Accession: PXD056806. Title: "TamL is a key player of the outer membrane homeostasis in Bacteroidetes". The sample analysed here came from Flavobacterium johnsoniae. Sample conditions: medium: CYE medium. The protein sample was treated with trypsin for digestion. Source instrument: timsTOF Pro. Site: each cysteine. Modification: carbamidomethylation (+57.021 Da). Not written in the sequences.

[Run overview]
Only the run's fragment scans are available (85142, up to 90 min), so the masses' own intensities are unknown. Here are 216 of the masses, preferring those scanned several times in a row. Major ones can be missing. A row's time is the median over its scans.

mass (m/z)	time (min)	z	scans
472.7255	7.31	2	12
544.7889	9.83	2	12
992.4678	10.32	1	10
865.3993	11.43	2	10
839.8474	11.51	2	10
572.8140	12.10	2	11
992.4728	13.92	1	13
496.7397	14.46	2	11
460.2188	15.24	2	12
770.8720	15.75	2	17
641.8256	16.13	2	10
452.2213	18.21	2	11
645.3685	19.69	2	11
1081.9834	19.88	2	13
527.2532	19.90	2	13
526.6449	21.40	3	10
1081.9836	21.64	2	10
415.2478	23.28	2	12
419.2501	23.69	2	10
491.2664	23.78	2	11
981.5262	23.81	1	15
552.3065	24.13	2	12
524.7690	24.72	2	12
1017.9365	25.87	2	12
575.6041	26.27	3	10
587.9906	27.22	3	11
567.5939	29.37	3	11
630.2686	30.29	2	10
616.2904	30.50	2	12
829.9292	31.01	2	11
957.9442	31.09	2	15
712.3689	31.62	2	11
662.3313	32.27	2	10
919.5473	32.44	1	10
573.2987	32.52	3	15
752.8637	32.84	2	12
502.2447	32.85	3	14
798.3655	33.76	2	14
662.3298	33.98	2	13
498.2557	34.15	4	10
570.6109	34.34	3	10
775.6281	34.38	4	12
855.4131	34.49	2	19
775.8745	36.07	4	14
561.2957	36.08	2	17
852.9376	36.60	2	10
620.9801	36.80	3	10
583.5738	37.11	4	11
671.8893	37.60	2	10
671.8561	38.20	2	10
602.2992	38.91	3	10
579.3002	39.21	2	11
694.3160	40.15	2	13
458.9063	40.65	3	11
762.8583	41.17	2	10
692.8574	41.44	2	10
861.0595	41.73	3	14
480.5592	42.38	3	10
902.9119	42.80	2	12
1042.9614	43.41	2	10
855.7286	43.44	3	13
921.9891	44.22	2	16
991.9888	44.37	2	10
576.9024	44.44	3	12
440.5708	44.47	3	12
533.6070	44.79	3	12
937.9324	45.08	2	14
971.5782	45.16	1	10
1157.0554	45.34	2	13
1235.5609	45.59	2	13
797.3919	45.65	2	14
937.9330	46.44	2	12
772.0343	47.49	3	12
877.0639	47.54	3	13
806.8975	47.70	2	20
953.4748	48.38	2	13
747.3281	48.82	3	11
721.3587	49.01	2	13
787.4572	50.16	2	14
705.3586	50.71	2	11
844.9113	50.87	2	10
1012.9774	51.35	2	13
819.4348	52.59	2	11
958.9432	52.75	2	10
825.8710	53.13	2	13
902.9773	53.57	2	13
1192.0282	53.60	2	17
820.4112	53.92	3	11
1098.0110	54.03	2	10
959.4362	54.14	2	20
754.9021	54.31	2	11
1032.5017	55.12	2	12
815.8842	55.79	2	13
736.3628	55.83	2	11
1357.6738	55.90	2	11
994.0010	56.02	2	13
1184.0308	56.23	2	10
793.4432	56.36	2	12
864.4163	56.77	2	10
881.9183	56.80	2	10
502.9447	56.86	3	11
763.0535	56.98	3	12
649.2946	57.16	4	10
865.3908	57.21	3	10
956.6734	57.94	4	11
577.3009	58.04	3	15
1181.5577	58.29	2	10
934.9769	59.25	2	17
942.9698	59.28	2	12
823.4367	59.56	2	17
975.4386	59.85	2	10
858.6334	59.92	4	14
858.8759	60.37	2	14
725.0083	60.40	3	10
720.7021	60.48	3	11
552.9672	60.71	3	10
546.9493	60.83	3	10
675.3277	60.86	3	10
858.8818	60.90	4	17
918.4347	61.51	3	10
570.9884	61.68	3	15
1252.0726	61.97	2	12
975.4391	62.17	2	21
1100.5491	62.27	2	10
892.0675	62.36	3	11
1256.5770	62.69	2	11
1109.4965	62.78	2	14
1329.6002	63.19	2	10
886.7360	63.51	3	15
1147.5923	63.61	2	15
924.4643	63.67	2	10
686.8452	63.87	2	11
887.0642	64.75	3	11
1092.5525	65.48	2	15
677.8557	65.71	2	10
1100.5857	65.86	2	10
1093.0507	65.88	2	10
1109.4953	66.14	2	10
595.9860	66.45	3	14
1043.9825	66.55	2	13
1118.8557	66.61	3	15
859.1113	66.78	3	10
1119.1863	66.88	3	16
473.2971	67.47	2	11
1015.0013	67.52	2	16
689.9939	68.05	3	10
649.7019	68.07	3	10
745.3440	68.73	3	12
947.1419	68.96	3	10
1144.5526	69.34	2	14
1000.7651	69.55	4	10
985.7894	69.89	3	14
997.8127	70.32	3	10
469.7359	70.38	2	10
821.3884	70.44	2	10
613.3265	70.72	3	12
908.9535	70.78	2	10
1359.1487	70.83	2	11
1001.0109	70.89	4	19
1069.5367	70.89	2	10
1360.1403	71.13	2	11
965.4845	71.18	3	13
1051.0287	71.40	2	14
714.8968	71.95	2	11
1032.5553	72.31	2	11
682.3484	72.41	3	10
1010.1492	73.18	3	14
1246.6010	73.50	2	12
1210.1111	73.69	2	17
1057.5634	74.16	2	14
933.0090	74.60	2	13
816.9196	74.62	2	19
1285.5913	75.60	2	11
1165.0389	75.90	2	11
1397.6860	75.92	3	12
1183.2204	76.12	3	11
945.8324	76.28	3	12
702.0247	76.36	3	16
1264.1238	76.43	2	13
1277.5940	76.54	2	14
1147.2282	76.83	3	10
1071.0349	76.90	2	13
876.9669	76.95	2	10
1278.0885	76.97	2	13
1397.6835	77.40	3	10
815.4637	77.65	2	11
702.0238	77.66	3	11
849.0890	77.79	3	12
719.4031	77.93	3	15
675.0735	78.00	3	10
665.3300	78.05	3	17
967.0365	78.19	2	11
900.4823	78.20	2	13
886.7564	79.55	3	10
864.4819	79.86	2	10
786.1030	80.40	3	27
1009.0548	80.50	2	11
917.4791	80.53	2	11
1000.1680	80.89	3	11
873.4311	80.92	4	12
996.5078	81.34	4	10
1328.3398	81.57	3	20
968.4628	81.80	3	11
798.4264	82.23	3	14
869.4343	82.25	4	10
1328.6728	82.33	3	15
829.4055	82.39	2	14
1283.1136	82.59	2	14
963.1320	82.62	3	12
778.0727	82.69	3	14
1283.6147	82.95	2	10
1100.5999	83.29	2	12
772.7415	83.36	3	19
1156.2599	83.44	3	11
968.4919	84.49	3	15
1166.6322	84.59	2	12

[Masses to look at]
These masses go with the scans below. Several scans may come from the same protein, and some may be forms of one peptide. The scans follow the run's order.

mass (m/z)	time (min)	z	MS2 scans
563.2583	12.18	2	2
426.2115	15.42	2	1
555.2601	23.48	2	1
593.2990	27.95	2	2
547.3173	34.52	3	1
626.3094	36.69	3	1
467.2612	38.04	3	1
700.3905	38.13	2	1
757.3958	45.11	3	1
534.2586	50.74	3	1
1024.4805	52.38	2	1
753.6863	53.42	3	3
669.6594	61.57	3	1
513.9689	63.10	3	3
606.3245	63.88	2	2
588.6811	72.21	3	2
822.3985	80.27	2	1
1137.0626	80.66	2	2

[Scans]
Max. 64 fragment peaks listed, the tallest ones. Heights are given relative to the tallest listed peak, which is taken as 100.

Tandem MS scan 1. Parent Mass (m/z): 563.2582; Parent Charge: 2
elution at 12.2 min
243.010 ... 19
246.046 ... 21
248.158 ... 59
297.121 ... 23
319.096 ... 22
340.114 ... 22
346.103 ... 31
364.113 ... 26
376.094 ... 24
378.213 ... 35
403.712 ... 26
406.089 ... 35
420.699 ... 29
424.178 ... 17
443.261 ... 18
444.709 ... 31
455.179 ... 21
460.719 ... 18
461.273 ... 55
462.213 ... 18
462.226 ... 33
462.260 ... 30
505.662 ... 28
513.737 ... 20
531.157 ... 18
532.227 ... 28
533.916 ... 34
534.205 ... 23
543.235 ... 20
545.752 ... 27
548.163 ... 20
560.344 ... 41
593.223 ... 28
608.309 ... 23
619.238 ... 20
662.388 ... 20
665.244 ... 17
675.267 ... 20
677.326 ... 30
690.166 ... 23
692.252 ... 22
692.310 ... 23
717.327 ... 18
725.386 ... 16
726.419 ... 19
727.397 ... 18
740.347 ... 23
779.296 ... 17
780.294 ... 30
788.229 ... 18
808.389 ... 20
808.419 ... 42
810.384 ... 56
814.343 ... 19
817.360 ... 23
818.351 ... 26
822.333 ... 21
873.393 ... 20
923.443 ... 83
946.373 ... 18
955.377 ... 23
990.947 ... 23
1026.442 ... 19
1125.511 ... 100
Labelled peaks: 248.16 [y(2)], 461.27 [y(4)], 560.34 [y(5)], 808.42 [y(7)], 923.44 [y(8)], 462.23 [y(8)²⁺], 665.24 [b(6)], 779.30 [b(7)], 443.26 [y(4)-H2O], 548.16 [b(5)-H2O], 1125.51 [precursor], 346.10 [internal-DM(+15.99)T-H2O], 364.11 [internal-DM(+15.99)T]
Top hit: SDDM(+15.99)TVNVTK, near certain
Source protein: Large ribosomal subunit assembly factor BipA (bipA, A0A1M5JGF5)

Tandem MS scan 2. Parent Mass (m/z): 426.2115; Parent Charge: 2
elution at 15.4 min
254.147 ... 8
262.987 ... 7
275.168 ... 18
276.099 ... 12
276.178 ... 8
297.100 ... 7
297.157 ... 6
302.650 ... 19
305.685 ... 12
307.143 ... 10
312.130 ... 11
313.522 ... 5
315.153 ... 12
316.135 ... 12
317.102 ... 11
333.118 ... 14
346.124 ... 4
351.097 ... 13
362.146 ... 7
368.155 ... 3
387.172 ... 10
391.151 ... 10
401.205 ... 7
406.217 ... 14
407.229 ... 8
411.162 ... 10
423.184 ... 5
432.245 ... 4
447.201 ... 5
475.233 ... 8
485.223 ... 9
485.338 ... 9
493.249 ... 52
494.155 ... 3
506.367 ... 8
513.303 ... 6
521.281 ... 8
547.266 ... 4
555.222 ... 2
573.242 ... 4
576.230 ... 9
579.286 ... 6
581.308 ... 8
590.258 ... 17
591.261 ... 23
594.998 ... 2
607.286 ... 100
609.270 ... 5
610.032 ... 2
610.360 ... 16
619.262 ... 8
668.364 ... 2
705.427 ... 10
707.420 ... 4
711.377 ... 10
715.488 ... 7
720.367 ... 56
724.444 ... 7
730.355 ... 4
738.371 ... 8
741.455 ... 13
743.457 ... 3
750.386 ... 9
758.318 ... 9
Labelled peaks: 275.17 [y(3)], 406.22 [y(4)], 493.25 [y(5)], 607.29 [y(6)], 720.37 [y(7)], 475.23 [y(5)-H2O], 590.26 [y(6)-NH3], 276.10 [internal-SMG]
Top hit: MLNSMGAK, near certain
Source protein: UDP-N-acetylglucosamine 1-carboxyvinyltransferase (murA, A0A1M5KM26)

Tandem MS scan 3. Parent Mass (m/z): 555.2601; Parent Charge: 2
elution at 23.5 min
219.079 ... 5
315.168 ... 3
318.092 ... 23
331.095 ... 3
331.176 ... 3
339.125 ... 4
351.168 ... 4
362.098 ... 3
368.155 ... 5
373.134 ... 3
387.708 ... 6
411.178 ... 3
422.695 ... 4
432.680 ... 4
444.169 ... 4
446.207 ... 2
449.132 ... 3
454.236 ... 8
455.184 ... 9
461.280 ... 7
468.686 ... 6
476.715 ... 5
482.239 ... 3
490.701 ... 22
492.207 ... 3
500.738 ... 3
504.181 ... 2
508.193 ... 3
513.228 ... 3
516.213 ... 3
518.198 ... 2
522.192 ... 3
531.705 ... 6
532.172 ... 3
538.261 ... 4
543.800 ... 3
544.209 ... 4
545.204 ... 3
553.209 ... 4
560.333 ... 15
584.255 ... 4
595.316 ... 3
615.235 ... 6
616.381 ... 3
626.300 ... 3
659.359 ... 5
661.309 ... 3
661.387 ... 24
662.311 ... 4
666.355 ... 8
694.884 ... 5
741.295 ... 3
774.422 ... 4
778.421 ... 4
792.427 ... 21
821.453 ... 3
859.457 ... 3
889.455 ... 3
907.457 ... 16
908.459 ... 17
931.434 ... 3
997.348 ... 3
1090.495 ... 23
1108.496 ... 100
Compared with scan 1, this peptide measures about 16.00 Da lighter. The peaks in common include that scan's y(4) and y(5). Moved by the same mass, divided by the ion's charge: scan 1's y(7) to 792.43, y(8) to 907.46, y(8)²⁺ to 454.24.
Labelled peaks: 461.28 [y(4)], 560.33 [y(5)], 661.39 [y(6)], 792.43 [y(7)], 907.46 [y(8)], 454.24 [y(8)²⁺], 318.09 [b(3)], 449.13 [b(4)], 774.42 [y(7)-H2O], 387.71 [y(7)-H2O²⁺], 889.46 [y(8)-H2O], 532.17 [b(5)-H2O], 315.17 [internal-TVN], 446.21 [internal-MTVN], 908.46 [y(8) 13C]
Top hit: SDDMTVNVTK, near certain
Source protein: Large ribosomal subunit assembly factor BipA (bipA, A0A1M5JGF5)

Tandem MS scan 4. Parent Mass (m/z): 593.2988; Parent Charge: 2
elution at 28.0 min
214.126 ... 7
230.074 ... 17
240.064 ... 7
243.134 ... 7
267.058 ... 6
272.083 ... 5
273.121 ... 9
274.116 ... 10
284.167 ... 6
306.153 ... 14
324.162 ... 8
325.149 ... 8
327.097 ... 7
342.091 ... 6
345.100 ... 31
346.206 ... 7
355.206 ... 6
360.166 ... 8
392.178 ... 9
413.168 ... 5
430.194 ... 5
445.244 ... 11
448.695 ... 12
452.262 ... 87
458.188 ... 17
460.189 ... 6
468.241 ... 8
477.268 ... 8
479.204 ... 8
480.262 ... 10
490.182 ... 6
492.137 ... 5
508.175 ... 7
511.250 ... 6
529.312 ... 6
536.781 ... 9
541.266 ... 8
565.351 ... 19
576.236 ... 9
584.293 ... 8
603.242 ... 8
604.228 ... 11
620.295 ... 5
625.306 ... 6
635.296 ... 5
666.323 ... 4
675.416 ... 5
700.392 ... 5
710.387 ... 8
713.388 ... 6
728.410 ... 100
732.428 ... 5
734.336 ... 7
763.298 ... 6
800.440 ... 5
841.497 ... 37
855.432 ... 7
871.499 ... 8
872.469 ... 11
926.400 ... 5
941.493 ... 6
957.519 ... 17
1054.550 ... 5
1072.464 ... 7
Labelled peaks: 284.17 [y(2)], 355.21 [y(3)], 452.26 [y(4)], 565.35 [y(5)], 728.41 [y(6)], 841.50 [y(7)], 230.07 [b(2)], 345.10 [b(3)], 458.19 [b(4)], 734.34 [b(6)], 327.10 [b(3)-H2O], 603.24 [b(5)-H2O], 604.23 [b(5)-NH3], 511.25 [b(9)-H2O²⁺], 430.19 [a(4)], 584.29 [precursor-H2O²⁺], 445.24 [internal-YIPA]
Top hit: NDDIYIPAHK, near certain
Source protein: UDP-N-acetylglucosamine 1-carboxyvinyltransferase (murA, A0A1M5KM26)

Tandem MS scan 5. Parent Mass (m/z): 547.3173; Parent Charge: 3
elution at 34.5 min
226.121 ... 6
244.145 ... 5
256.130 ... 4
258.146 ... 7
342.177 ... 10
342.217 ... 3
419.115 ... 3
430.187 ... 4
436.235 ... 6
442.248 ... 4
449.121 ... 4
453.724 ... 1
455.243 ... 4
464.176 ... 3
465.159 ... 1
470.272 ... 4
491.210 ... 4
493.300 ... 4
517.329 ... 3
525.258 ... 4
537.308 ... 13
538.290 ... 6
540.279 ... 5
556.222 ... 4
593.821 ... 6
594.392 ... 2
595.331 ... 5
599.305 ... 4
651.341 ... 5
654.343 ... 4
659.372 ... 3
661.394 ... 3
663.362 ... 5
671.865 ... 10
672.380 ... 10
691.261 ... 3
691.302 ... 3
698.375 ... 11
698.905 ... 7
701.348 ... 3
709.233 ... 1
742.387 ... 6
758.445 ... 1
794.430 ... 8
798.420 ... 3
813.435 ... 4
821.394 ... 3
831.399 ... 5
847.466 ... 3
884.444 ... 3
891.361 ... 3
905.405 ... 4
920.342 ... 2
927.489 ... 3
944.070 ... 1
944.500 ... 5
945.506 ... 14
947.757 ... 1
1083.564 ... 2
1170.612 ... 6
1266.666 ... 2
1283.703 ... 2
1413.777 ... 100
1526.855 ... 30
Labelled peaks: 659.37 [y(7)], 847.47 [y(9)], 944.50 [y(10)], 593.82 [y(12)²⁺], 671.87 [y(14)²⁺], 1413.78 [y(15)], 1526.86 [y(16)], 663.36 [b(14)²⁺], 698.91 [b(15)²⁺], 927.49 [y(10)-NH3], 698.38 [y(15)-H2O²⁺], 256.13 [internal-SAP], 258.15 [internal-GSI], 342.18 [internal-AGVN]
Top hit: IIAGVNKPSTGSISAPK, near certain
Source protein: Probable ATP-binding protein YbiT (SAMN05444388_10387, A0A1M7DXQ5)

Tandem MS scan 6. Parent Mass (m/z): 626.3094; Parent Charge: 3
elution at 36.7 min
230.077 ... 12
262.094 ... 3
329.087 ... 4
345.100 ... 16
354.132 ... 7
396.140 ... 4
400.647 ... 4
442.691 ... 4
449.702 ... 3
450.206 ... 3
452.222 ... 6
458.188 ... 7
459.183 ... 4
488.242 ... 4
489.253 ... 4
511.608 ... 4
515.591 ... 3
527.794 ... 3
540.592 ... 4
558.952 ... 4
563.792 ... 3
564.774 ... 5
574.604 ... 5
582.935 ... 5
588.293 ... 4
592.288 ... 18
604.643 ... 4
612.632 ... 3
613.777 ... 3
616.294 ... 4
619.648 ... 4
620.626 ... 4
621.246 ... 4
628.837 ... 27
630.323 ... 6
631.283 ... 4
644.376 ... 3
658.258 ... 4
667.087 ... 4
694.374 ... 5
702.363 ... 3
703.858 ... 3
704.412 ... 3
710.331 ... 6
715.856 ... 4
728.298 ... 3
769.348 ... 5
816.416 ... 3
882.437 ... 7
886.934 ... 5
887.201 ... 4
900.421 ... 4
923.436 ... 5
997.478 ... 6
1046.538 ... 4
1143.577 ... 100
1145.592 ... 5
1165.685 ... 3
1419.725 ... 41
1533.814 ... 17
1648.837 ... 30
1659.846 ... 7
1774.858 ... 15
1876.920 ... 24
Compared with scan 4, the neutral mass is about 691.32 Da heavier. Shared peaks include scan 4's b(2), b(3) and b(4). Shifted by that mass: scan 4's y(3) to 1046.54 (y(9) here), y(4) to 1143.58 (y(10) here), y(6) to 1419.73 (y(12) here).
Labelled peaks: 710.33 [y(6)], 488.24 [y(8)²⁺], 1046.54 [y(9)], 1143.58 [y(10)], 628.84 [y(11)²⁺], 1419.73 [y(12)], 511.61 [y(13)³⁺], 588.29 [y(15)³⁺], 230.08 [b(2)], 345.10 [b(3)], 458.19 [b(4)], 621.25 [b(5)], 620.63 [precursor-NH3³⁺], 452.22 [internal-AHKD]
Top hit: NDDIYIPAHKDGYEVK, near certain
Source protein: UDP-N-acetylglucosamine 1-carboxyvinyltransferase (murA, A0A1M5KM26)

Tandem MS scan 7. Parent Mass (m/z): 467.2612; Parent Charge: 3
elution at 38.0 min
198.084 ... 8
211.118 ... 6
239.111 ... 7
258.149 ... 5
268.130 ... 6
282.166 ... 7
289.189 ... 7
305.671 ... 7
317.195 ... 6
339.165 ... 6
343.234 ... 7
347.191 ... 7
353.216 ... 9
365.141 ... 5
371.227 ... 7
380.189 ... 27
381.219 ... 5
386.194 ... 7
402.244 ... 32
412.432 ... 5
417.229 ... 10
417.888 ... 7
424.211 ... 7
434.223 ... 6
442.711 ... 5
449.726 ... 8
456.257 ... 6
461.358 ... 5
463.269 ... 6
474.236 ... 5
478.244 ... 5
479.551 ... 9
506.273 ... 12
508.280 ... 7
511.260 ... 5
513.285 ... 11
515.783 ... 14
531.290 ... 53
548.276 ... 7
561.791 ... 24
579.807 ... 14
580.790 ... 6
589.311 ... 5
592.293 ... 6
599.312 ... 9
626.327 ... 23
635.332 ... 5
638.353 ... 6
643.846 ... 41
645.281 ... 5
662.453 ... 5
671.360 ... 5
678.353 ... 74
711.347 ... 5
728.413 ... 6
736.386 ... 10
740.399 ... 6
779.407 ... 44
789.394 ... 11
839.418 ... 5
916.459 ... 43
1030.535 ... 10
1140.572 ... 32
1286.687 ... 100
Labelled peaks: 402.24 [y(4)], 531.29 [y(5)], 678.35 [y(6)], 779.41 [y(7)], 916.46 [y(8)], 579.81 [y(10)²⁺], 1286.69 [y(11)], 643.85 [y(11)²⁺], 371.23 [b(3)], 513.29 [y(5)-H2O], 449.73 [y(8)-H2O²⁺], 506.27 [y(9)-H2O²⁺], 1140.57 [y(10)-H2O], 635.33 [y(11)-NH3²⁺], 353.22 [b(3)-H2O], 343.23 [a(3)]
Top hit: IKEIHTFEGLGR, toss-up; alternatively IKELHTFEGLGR, toss-up
Source protein: Large ribosomal subunit assembly factor BipA (bipA, A0A1M5JGF5)

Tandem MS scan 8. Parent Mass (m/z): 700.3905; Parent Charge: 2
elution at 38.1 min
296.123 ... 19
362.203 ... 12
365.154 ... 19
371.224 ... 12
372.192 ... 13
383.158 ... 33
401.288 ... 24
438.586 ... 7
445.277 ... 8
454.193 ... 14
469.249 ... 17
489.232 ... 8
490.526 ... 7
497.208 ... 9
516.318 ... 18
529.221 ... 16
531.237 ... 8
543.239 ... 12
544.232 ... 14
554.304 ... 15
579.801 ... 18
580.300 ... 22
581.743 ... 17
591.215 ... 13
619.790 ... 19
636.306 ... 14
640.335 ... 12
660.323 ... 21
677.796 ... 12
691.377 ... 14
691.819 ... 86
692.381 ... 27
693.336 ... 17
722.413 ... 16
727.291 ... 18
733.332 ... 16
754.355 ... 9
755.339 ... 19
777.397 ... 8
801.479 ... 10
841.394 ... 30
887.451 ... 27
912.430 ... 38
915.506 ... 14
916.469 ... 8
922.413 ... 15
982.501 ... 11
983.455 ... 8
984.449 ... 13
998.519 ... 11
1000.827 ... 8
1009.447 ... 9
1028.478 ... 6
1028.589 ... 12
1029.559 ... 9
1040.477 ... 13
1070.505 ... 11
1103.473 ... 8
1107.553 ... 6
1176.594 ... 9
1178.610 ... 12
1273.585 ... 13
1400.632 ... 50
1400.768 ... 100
Labelled peaks: 916.47 [y(8)], 1029.56 [y(9)], 579.80 [y(10)²⁺], 371.22 [b(3)], 722.41 [b(6)], 998.52 [b(8)], 691.38 [precursor-H2O²⁺], 580.30 [y(10)²⁺ 13C]
Top hit: IKEIHTFEGLGR, toss-up; alternatively IKELHTFEGLGR, toss-up
Source protein: Large ribosomal subunit assembly factor BipA (bipA, A0A1M5JGF5)

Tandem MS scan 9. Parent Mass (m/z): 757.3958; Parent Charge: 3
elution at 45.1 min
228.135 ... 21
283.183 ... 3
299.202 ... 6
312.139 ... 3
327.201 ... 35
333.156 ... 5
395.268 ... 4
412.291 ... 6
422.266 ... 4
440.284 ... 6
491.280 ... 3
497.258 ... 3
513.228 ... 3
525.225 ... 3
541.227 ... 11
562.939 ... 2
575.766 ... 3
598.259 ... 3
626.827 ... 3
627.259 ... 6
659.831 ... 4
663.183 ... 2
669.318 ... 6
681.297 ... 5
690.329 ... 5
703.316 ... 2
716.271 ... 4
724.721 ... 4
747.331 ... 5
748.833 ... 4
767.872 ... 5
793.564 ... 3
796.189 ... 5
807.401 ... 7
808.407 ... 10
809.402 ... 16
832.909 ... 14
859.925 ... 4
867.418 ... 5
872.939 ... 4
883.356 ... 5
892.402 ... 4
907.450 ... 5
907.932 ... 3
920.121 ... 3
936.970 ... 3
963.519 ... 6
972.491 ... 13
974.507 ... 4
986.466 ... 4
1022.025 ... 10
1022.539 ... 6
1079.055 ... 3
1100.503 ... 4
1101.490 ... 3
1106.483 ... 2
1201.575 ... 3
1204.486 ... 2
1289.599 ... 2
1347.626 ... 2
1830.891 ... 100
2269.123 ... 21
Labelled peaks: 659.83 [y(11)²⁺], 767.87 [y(13)²⁺], 867.42 [y(16)²⁺], 1830.89 [y(17)], 972.49 [y(18)²⁺], 1022.03 [y(19)²⁺], 1079.06 [y(20)²⁺], 228.14 [b(2)], 327.20 [b(3)], 440.28 [b(4)], 299.20 [a(3)], 412.29 [a(4)], 513.23 [internal-PAGADT]
Top hit: LNVIPAGADTSIQKDSEEARR, very likely
Source protein: OmpA-OmpF porin, OOP family (SAMN05444388_10859, A0A1M5R9S3)

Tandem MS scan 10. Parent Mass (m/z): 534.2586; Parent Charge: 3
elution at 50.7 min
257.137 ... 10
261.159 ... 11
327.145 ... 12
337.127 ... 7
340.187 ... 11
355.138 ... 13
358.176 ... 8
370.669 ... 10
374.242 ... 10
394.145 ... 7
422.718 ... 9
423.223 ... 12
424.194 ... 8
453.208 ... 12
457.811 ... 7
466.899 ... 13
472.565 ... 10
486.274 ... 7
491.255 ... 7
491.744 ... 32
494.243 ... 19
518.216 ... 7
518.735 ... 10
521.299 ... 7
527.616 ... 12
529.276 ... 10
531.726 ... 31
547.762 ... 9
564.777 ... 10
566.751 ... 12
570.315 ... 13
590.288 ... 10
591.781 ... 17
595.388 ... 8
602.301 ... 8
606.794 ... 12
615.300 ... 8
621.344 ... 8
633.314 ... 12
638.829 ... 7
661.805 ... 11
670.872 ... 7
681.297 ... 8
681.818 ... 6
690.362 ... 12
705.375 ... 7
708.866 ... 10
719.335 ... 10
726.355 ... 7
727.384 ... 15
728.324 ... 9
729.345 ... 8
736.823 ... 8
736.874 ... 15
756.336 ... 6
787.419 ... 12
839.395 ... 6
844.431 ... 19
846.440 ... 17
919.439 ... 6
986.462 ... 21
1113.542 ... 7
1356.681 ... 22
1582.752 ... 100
Labelled peaks: 261.16 [y(3)], 374.24 [y(4)], 521.30 [y(5)], 787.42 [y(7)], 844.43 [y(8)], 422.72 [y(8)²⁺], 491.26 [y(9)²⁺], 564.78 [y(10)²⁺], 615.30 [y(11)²⁺], 472.57 [y(12)³⁺], 633.31 [y(6)-NH3], 606.79 [y(11)-NH3²⁺], 355.14 [b(3)-NH3], 531.73 [b(9)-H2O²⁺], 661.81 [b(11)-H2O²⁺], 719.34 [b(13)-NH3²⁺]
Top hit: QGWTFHGHEFLGGK, near certain
Source protein: Polynucleotide adenylyltransferase/metal dependent phosphohydrolase (Fjoh_4906, A5FA68)

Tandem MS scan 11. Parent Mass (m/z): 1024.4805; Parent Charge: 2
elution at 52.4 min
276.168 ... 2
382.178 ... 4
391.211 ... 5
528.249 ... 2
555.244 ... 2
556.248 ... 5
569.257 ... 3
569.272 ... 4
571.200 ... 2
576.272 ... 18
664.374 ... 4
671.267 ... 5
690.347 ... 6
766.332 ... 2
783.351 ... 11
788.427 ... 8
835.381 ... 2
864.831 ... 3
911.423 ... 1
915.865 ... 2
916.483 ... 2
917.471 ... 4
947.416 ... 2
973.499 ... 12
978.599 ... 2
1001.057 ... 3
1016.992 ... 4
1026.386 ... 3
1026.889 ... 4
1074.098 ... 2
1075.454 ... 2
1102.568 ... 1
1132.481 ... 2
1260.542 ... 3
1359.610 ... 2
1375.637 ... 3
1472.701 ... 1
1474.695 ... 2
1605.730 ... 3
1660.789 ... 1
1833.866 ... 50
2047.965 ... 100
Labelled peaks: 276.17 [y(2)], 576.27 [y(5)], 788.43 [y(7)], 916.48 [y(8)], 973.50 [y(9)], 1102.57 [y(10)], 1833.87 [y(16)], 555.24 [b(5)], 783.35 [b(7)], 1075.45 [b(9)], 1132.48 [b(10)], 1260.54 [b(11)], 1359.61 [b(12)], 1472.70 [b(13)], 1605.73 [y(14)-NH3], 766.33 [b(7)-NH3], 2047.97 [precursor], 569.26 [internal-PNEDI]
Top hit: VDPNEDIYEGQVIGENTR, near certain
Source protein: Large ribosomal subunit assembly factor BipA (bipA, A0A1M5JGF5)

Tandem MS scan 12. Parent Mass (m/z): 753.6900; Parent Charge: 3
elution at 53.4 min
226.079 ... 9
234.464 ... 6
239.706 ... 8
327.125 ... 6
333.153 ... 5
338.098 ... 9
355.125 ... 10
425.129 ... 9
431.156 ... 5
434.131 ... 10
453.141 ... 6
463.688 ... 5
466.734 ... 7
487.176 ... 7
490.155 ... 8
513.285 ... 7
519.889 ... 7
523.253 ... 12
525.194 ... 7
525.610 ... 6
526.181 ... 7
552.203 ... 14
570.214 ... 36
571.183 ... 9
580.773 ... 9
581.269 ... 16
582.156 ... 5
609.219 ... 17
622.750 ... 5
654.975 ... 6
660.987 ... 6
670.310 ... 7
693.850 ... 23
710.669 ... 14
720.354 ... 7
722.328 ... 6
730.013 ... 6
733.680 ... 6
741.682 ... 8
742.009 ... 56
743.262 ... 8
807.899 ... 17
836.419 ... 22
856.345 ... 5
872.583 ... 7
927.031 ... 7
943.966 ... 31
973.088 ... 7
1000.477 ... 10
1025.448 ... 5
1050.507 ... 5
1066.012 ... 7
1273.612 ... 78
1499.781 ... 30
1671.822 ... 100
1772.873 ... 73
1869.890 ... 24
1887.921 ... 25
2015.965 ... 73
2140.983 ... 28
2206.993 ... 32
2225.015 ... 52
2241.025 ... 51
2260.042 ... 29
Labelled peaks: 523.25 [y(8)²⁺], 580.77 [y(9)²⁺], 1273.61 [y(10)], 693.85 [y(11)²⁺], 1499.78 [y(12)], 807.90 [y(13)²⁺], 1671.82 [y(14)], 836.42 [y(14)²⁺], 1772.87 [y(15)], 943.97 [y(16)²⁺], 2015.97 [y(17)], 710.67 [y(18)³⁺], 487.18 [b(4)], 1869.89 [y(16)-NH3], 226.08 [b(2)-H2O], 355.13 [b(3)-H2O], 570.21 [b(5)-H2O]
Top hit: ENENTGDLILDNNDLERER, near certain
Source protein: Large ribosomal subunit assembly factor BipA (bipA, A0A1M5JGF5)

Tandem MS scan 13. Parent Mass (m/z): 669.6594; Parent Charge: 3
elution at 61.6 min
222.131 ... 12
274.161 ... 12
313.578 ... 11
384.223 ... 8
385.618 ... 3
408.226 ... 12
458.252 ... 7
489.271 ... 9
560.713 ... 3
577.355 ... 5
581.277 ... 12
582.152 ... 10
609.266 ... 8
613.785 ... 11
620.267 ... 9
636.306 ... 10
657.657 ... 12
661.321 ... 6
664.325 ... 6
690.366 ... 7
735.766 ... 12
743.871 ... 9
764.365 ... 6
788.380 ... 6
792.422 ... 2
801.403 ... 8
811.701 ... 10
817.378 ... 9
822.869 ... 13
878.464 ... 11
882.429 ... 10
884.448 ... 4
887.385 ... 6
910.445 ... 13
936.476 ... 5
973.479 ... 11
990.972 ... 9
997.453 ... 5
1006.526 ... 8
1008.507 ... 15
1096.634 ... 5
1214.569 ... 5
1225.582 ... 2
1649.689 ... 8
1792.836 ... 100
Labelled peaks: 489.27 [y(4)], 1225.58 [y(10)], 1792.84 [y(15)], 817.38 [b(14)²⁺], 661.32 [y(11)-NH3²⁺]
Top hit: TIGYSFLDSNEKYDLNK, very likely
Source protein: Uncharacterized protein (SAMN05444388_101899, A0A1M5HKM5)

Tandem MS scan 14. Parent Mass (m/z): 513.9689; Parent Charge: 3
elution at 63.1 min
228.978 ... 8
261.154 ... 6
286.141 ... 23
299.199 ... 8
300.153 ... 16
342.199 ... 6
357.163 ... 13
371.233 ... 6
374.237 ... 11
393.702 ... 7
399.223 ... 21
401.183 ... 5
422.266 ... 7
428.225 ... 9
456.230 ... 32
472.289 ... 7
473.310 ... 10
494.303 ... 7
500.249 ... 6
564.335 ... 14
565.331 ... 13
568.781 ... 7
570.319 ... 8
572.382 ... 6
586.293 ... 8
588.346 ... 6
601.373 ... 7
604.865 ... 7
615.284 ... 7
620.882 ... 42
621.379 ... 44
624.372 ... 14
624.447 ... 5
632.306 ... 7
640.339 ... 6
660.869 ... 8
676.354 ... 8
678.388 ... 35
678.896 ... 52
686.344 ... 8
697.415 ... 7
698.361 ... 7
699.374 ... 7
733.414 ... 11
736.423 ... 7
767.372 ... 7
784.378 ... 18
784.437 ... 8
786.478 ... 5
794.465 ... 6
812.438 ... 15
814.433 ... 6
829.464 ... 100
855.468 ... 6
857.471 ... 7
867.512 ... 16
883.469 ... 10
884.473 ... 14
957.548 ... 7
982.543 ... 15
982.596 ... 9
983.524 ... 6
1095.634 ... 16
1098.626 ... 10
Labelled peaks: 261.15 [y(2)], 374.24 [y(3)], 473.31 [y(4)], 572.38 [y(5)], 829.46 [y(7)], 957.55 [y(8)], 564.34 [y(10)²⁺], 620.88 [y(11)²⁺], 678.39 [y(12)²⁺], 300.15 [b(3)], 812.44 [y(7)-NH3], 565.33 [b(6)-H2O], 286.14 [internal-DLG], 399.22 [internal-IDLG], 456.23 [internal-PCVV], 621.38 [y(11)²⁺ 13C], 678.90 [y(12)²⁺ 13C]
Top hit: AIDLGLKPCVVINK, near certain
Source protein: Large ribosomal subunit assembly factor BipA (bipA, A0A1M5JGF5)

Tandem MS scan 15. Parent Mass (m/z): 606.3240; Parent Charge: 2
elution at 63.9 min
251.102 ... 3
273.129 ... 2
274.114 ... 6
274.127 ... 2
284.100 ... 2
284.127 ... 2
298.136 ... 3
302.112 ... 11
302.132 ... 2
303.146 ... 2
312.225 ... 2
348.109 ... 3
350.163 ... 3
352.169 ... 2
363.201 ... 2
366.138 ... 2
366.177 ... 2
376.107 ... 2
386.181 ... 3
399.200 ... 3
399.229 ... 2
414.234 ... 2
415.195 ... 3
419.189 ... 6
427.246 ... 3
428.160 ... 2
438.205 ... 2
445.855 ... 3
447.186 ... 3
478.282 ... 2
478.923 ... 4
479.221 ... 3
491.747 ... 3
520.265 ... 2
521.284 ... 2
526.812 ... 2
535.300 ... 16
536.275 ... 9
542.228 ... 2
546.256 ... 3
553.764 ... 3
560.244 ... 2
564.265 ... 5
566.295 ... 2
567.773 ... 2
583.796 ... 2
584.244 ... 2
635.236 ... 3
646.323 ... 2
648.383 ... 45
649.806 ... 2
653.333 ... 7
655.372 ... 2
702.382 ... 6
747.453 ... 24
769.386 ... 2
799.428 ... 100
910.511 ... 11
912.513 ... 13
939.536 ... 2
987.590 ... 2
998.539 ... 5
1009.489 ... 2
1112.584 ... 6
Labelled peaks: 478.28 [y(4)], 535.30 [y(5)], 648.38 [y(6)], 747.45 [y(7)], 910.51 [y(8)], 1112.58 [y(10)], 302.13 [b(3)], 564.27 [b(5)], 284.13 [b(3)-H2O], 447.19 [b(4)-H2O], 546.26 [b(5)-H2O], 536.28 [a(5)]
Top hit: VDSYVIGGFVR, near certain
Source protein: Polynucleotide adenylyltransferase/metal dependent phosphohydrolase (Fjoh_4906, A5FA68)
Likely co-fragmented peptide: DWLPNAGDVVK (2+), giving 302.11 [b(2)], 415.20 [b(3)], 702.38 [y(7)], 799.43 [y(8)], 912.51 [y(9)]

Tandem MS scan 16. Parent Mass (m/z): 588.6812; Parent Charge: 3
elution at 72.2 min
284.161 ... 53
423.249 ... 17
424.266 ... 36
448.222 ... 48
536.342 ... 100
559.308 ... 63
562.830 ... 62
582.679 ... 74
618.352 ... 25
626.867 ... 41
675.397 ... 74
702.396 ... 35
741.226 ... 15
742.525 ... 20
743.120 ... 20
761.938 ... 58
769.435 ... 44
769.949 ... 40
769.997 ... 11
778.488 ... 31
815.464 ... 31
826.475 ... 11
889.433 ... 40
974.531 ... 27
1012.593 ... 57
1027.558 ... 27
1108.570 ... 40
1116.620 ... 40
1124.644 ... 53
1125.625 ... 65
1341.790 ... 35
Labelled peaks: 536.34 [y(4)], 1124.64 [y(10)], 562.83 [y(10)²⁺], 626.87 [y(11)²⁺], 675.40 [y(12)²⁺], 769.44 [y(14)²⁺], 1341.79 [b(13)], 618.35 [y(11)-NH3²⁺], 582.68 [precursor-H2O³⁺]
Top hit: ILSTPKPSSGFLLLYK, very likely
Source protein: Polynucleotide adenylyltransferase/metal dependent phosphohydrolase (Fjoh_4906, A5FA68)

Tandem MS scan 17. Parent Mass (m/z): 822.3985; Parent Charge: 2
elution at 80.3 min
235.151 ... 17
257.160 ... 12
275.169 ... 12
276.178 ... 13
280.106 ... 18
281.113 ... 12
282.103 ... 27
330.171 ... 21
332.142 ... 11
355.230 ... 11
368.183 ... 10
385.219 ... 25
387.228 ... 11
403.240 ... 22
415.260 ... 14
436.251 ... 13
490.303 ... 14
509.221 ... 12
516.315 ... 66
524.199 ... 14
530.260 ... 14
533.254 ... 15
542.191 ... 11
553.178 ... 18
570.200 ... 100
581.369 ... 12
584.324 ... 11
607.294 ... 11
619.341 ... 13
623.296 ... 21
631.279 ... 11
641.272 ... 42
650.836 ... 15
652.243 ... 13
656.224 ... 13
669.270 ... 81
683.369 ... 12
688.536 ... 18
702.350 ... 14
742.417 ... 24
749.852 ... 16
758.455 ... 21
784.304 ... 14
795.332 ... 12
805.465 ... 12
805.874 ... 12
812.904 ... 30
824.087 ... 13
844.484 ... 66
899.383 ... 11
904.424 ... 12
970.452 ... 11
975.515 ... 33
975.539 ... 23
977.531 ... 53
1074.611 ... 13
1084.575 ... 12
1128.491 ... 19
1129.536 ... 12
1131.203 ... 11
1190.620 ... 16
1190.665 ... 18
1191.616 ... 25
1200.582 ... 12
Labelled peaks: 275.17 [y(2)], 516.32 [y(4)], 844.48 [y(7)], 975.54 [y(8)], 1074.61 [y(9)], 570.20 [b(4)], 669.27 [b(5)], 1128.49 [b(9)], 257.16 [y(2)-H2O], 385.22 [y(3)-H2O], 280.11 [a(2)], 641.27 [a(5)]
Top hit: CFFDVMSQLIQQK, very likely
Source protein: Uncharacterized protein (Fjoh_1381, A5FK49)

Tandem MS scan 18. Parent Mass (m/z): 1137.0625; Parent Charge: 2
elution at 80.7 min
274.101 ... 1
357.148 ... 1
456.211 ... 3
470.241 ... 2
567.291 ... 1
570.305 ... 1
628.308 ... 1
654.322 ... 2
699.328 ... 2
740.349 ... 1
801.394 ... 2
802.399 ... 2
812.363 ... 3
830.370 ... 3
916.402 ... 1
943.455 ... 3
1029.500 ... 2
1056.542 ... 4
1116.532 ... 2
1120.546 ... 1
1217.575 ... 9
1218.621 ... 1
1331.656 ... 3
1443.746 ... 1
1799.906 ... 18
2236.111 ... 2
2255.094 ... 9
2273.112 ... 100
Labelled peaks: 567.29 [y(5)], 654.32 [y(6)], 801.39 [y(7)], 916.40 [y(8)], 1029.50 [y(9)], 1116.53 [y(10)], 1217.58 [y(11)], 1443.75 [y(13)], 1799.91 [y(16)], 699.33 [b(7)], 830.37 [b(8)], 943.46 [b(9)], 1056.54 [b(10)], 456.21 [b(5)-H2O], 812.36 [b(8)-H2O], 2273.11 [precursor], 274.10 [internal-SEG], 470.24 [internal-PQML], 802.40 [y(7) 13C]
Top hit: VSEGTPQMLITSLDFSSFTGR, near certain
Source protein: Large ribosomal subunit assembly factor BipA (bipA, A0A1M5JGF5)

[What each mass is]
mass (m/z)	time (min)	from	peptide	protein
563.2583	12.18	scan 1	SDDM(+15.99)TVNVTK	bipA
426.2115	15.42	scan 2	MLNSMGAK	murA
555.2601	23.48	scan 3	SDDMTVNVTK	bipA
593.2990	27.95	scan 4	NDDIYIPAHK	murA
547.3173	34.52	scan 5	IIAGVNKPSTGSISAPK	Probable ATP-binding protein YbiT (A0A1M7DXQ5)
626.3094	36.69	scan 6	NDDIYIPAHKDGYEVK	murA
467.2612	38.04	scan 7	IKEIHTFEGLGR (I or L uncertain)	bipA
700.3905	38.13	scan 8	IKEIHTFEGLGR (I or L uncertain)	bipA
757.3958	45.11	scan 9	LNVIPAGADTSIQKDSEEARR	OmpA-OmpF porin, OOP family (A0A1M5R9S3)
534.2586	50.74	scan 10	QGWTFHGHEFLGGK	Polynucleotide adenylyltransferase/metal dependent phosphohydrolase (A5FA68)
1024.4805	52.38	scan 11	VDPNEDIYEGQVIGENTR	bipA
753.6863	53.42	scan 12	ENENTGDLILDNNDLERER	bipA
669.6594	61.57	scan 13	TIGYSFLDSNEKYDLNK	Uncharacterized protein (A0A1M5HKM5)
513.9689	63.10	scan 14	AIDLGLKPCVVINK	bipA
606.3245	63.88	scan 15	VDSYVIGGFVR	Polynucleotide adenylyltransferase/metal dependent phosphohydrolase (A5FA68)
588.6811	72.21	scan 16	ILSTPKPSSGFLLLYK	Polynucleotide adenylyltransferase/metal dependent phosphohydrolase (A5FA68)
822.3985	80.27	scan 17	CFFDVMSQLIQQK	Uncharacterized protein (A5FK49)
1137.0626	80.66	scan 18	VSEGTPQMLITSLDFSSFTGR	bipA

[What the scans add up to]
- Scans 1, 3, 7, 8, 11, 12, 14 and 18: 6 peptides of Large ribosomal subunit assembly factor BipA (bipA, A0A1M5JGF5). These scans cover residues 33-51, 115-128, 198-218, 249-260 and 508-535 of its 598 residues.
- Scans 2, 4 and 6: 3 peptides of UDP-N-acetylglucosamine 1-carboxyvinyltransferase (murA, A0A1M5KM26). These scans cover residues 206-213 and 286-301 of its 437 residues.
- Scans 10, 15 and 16: 3 peptides of Polynucleotide adenylyltransferase/metal dependent phosphohydrolase (Fjoh_4906, A5FA68). These scans cover residues 46-56, 237-252 and 321-334 of its 495 residues.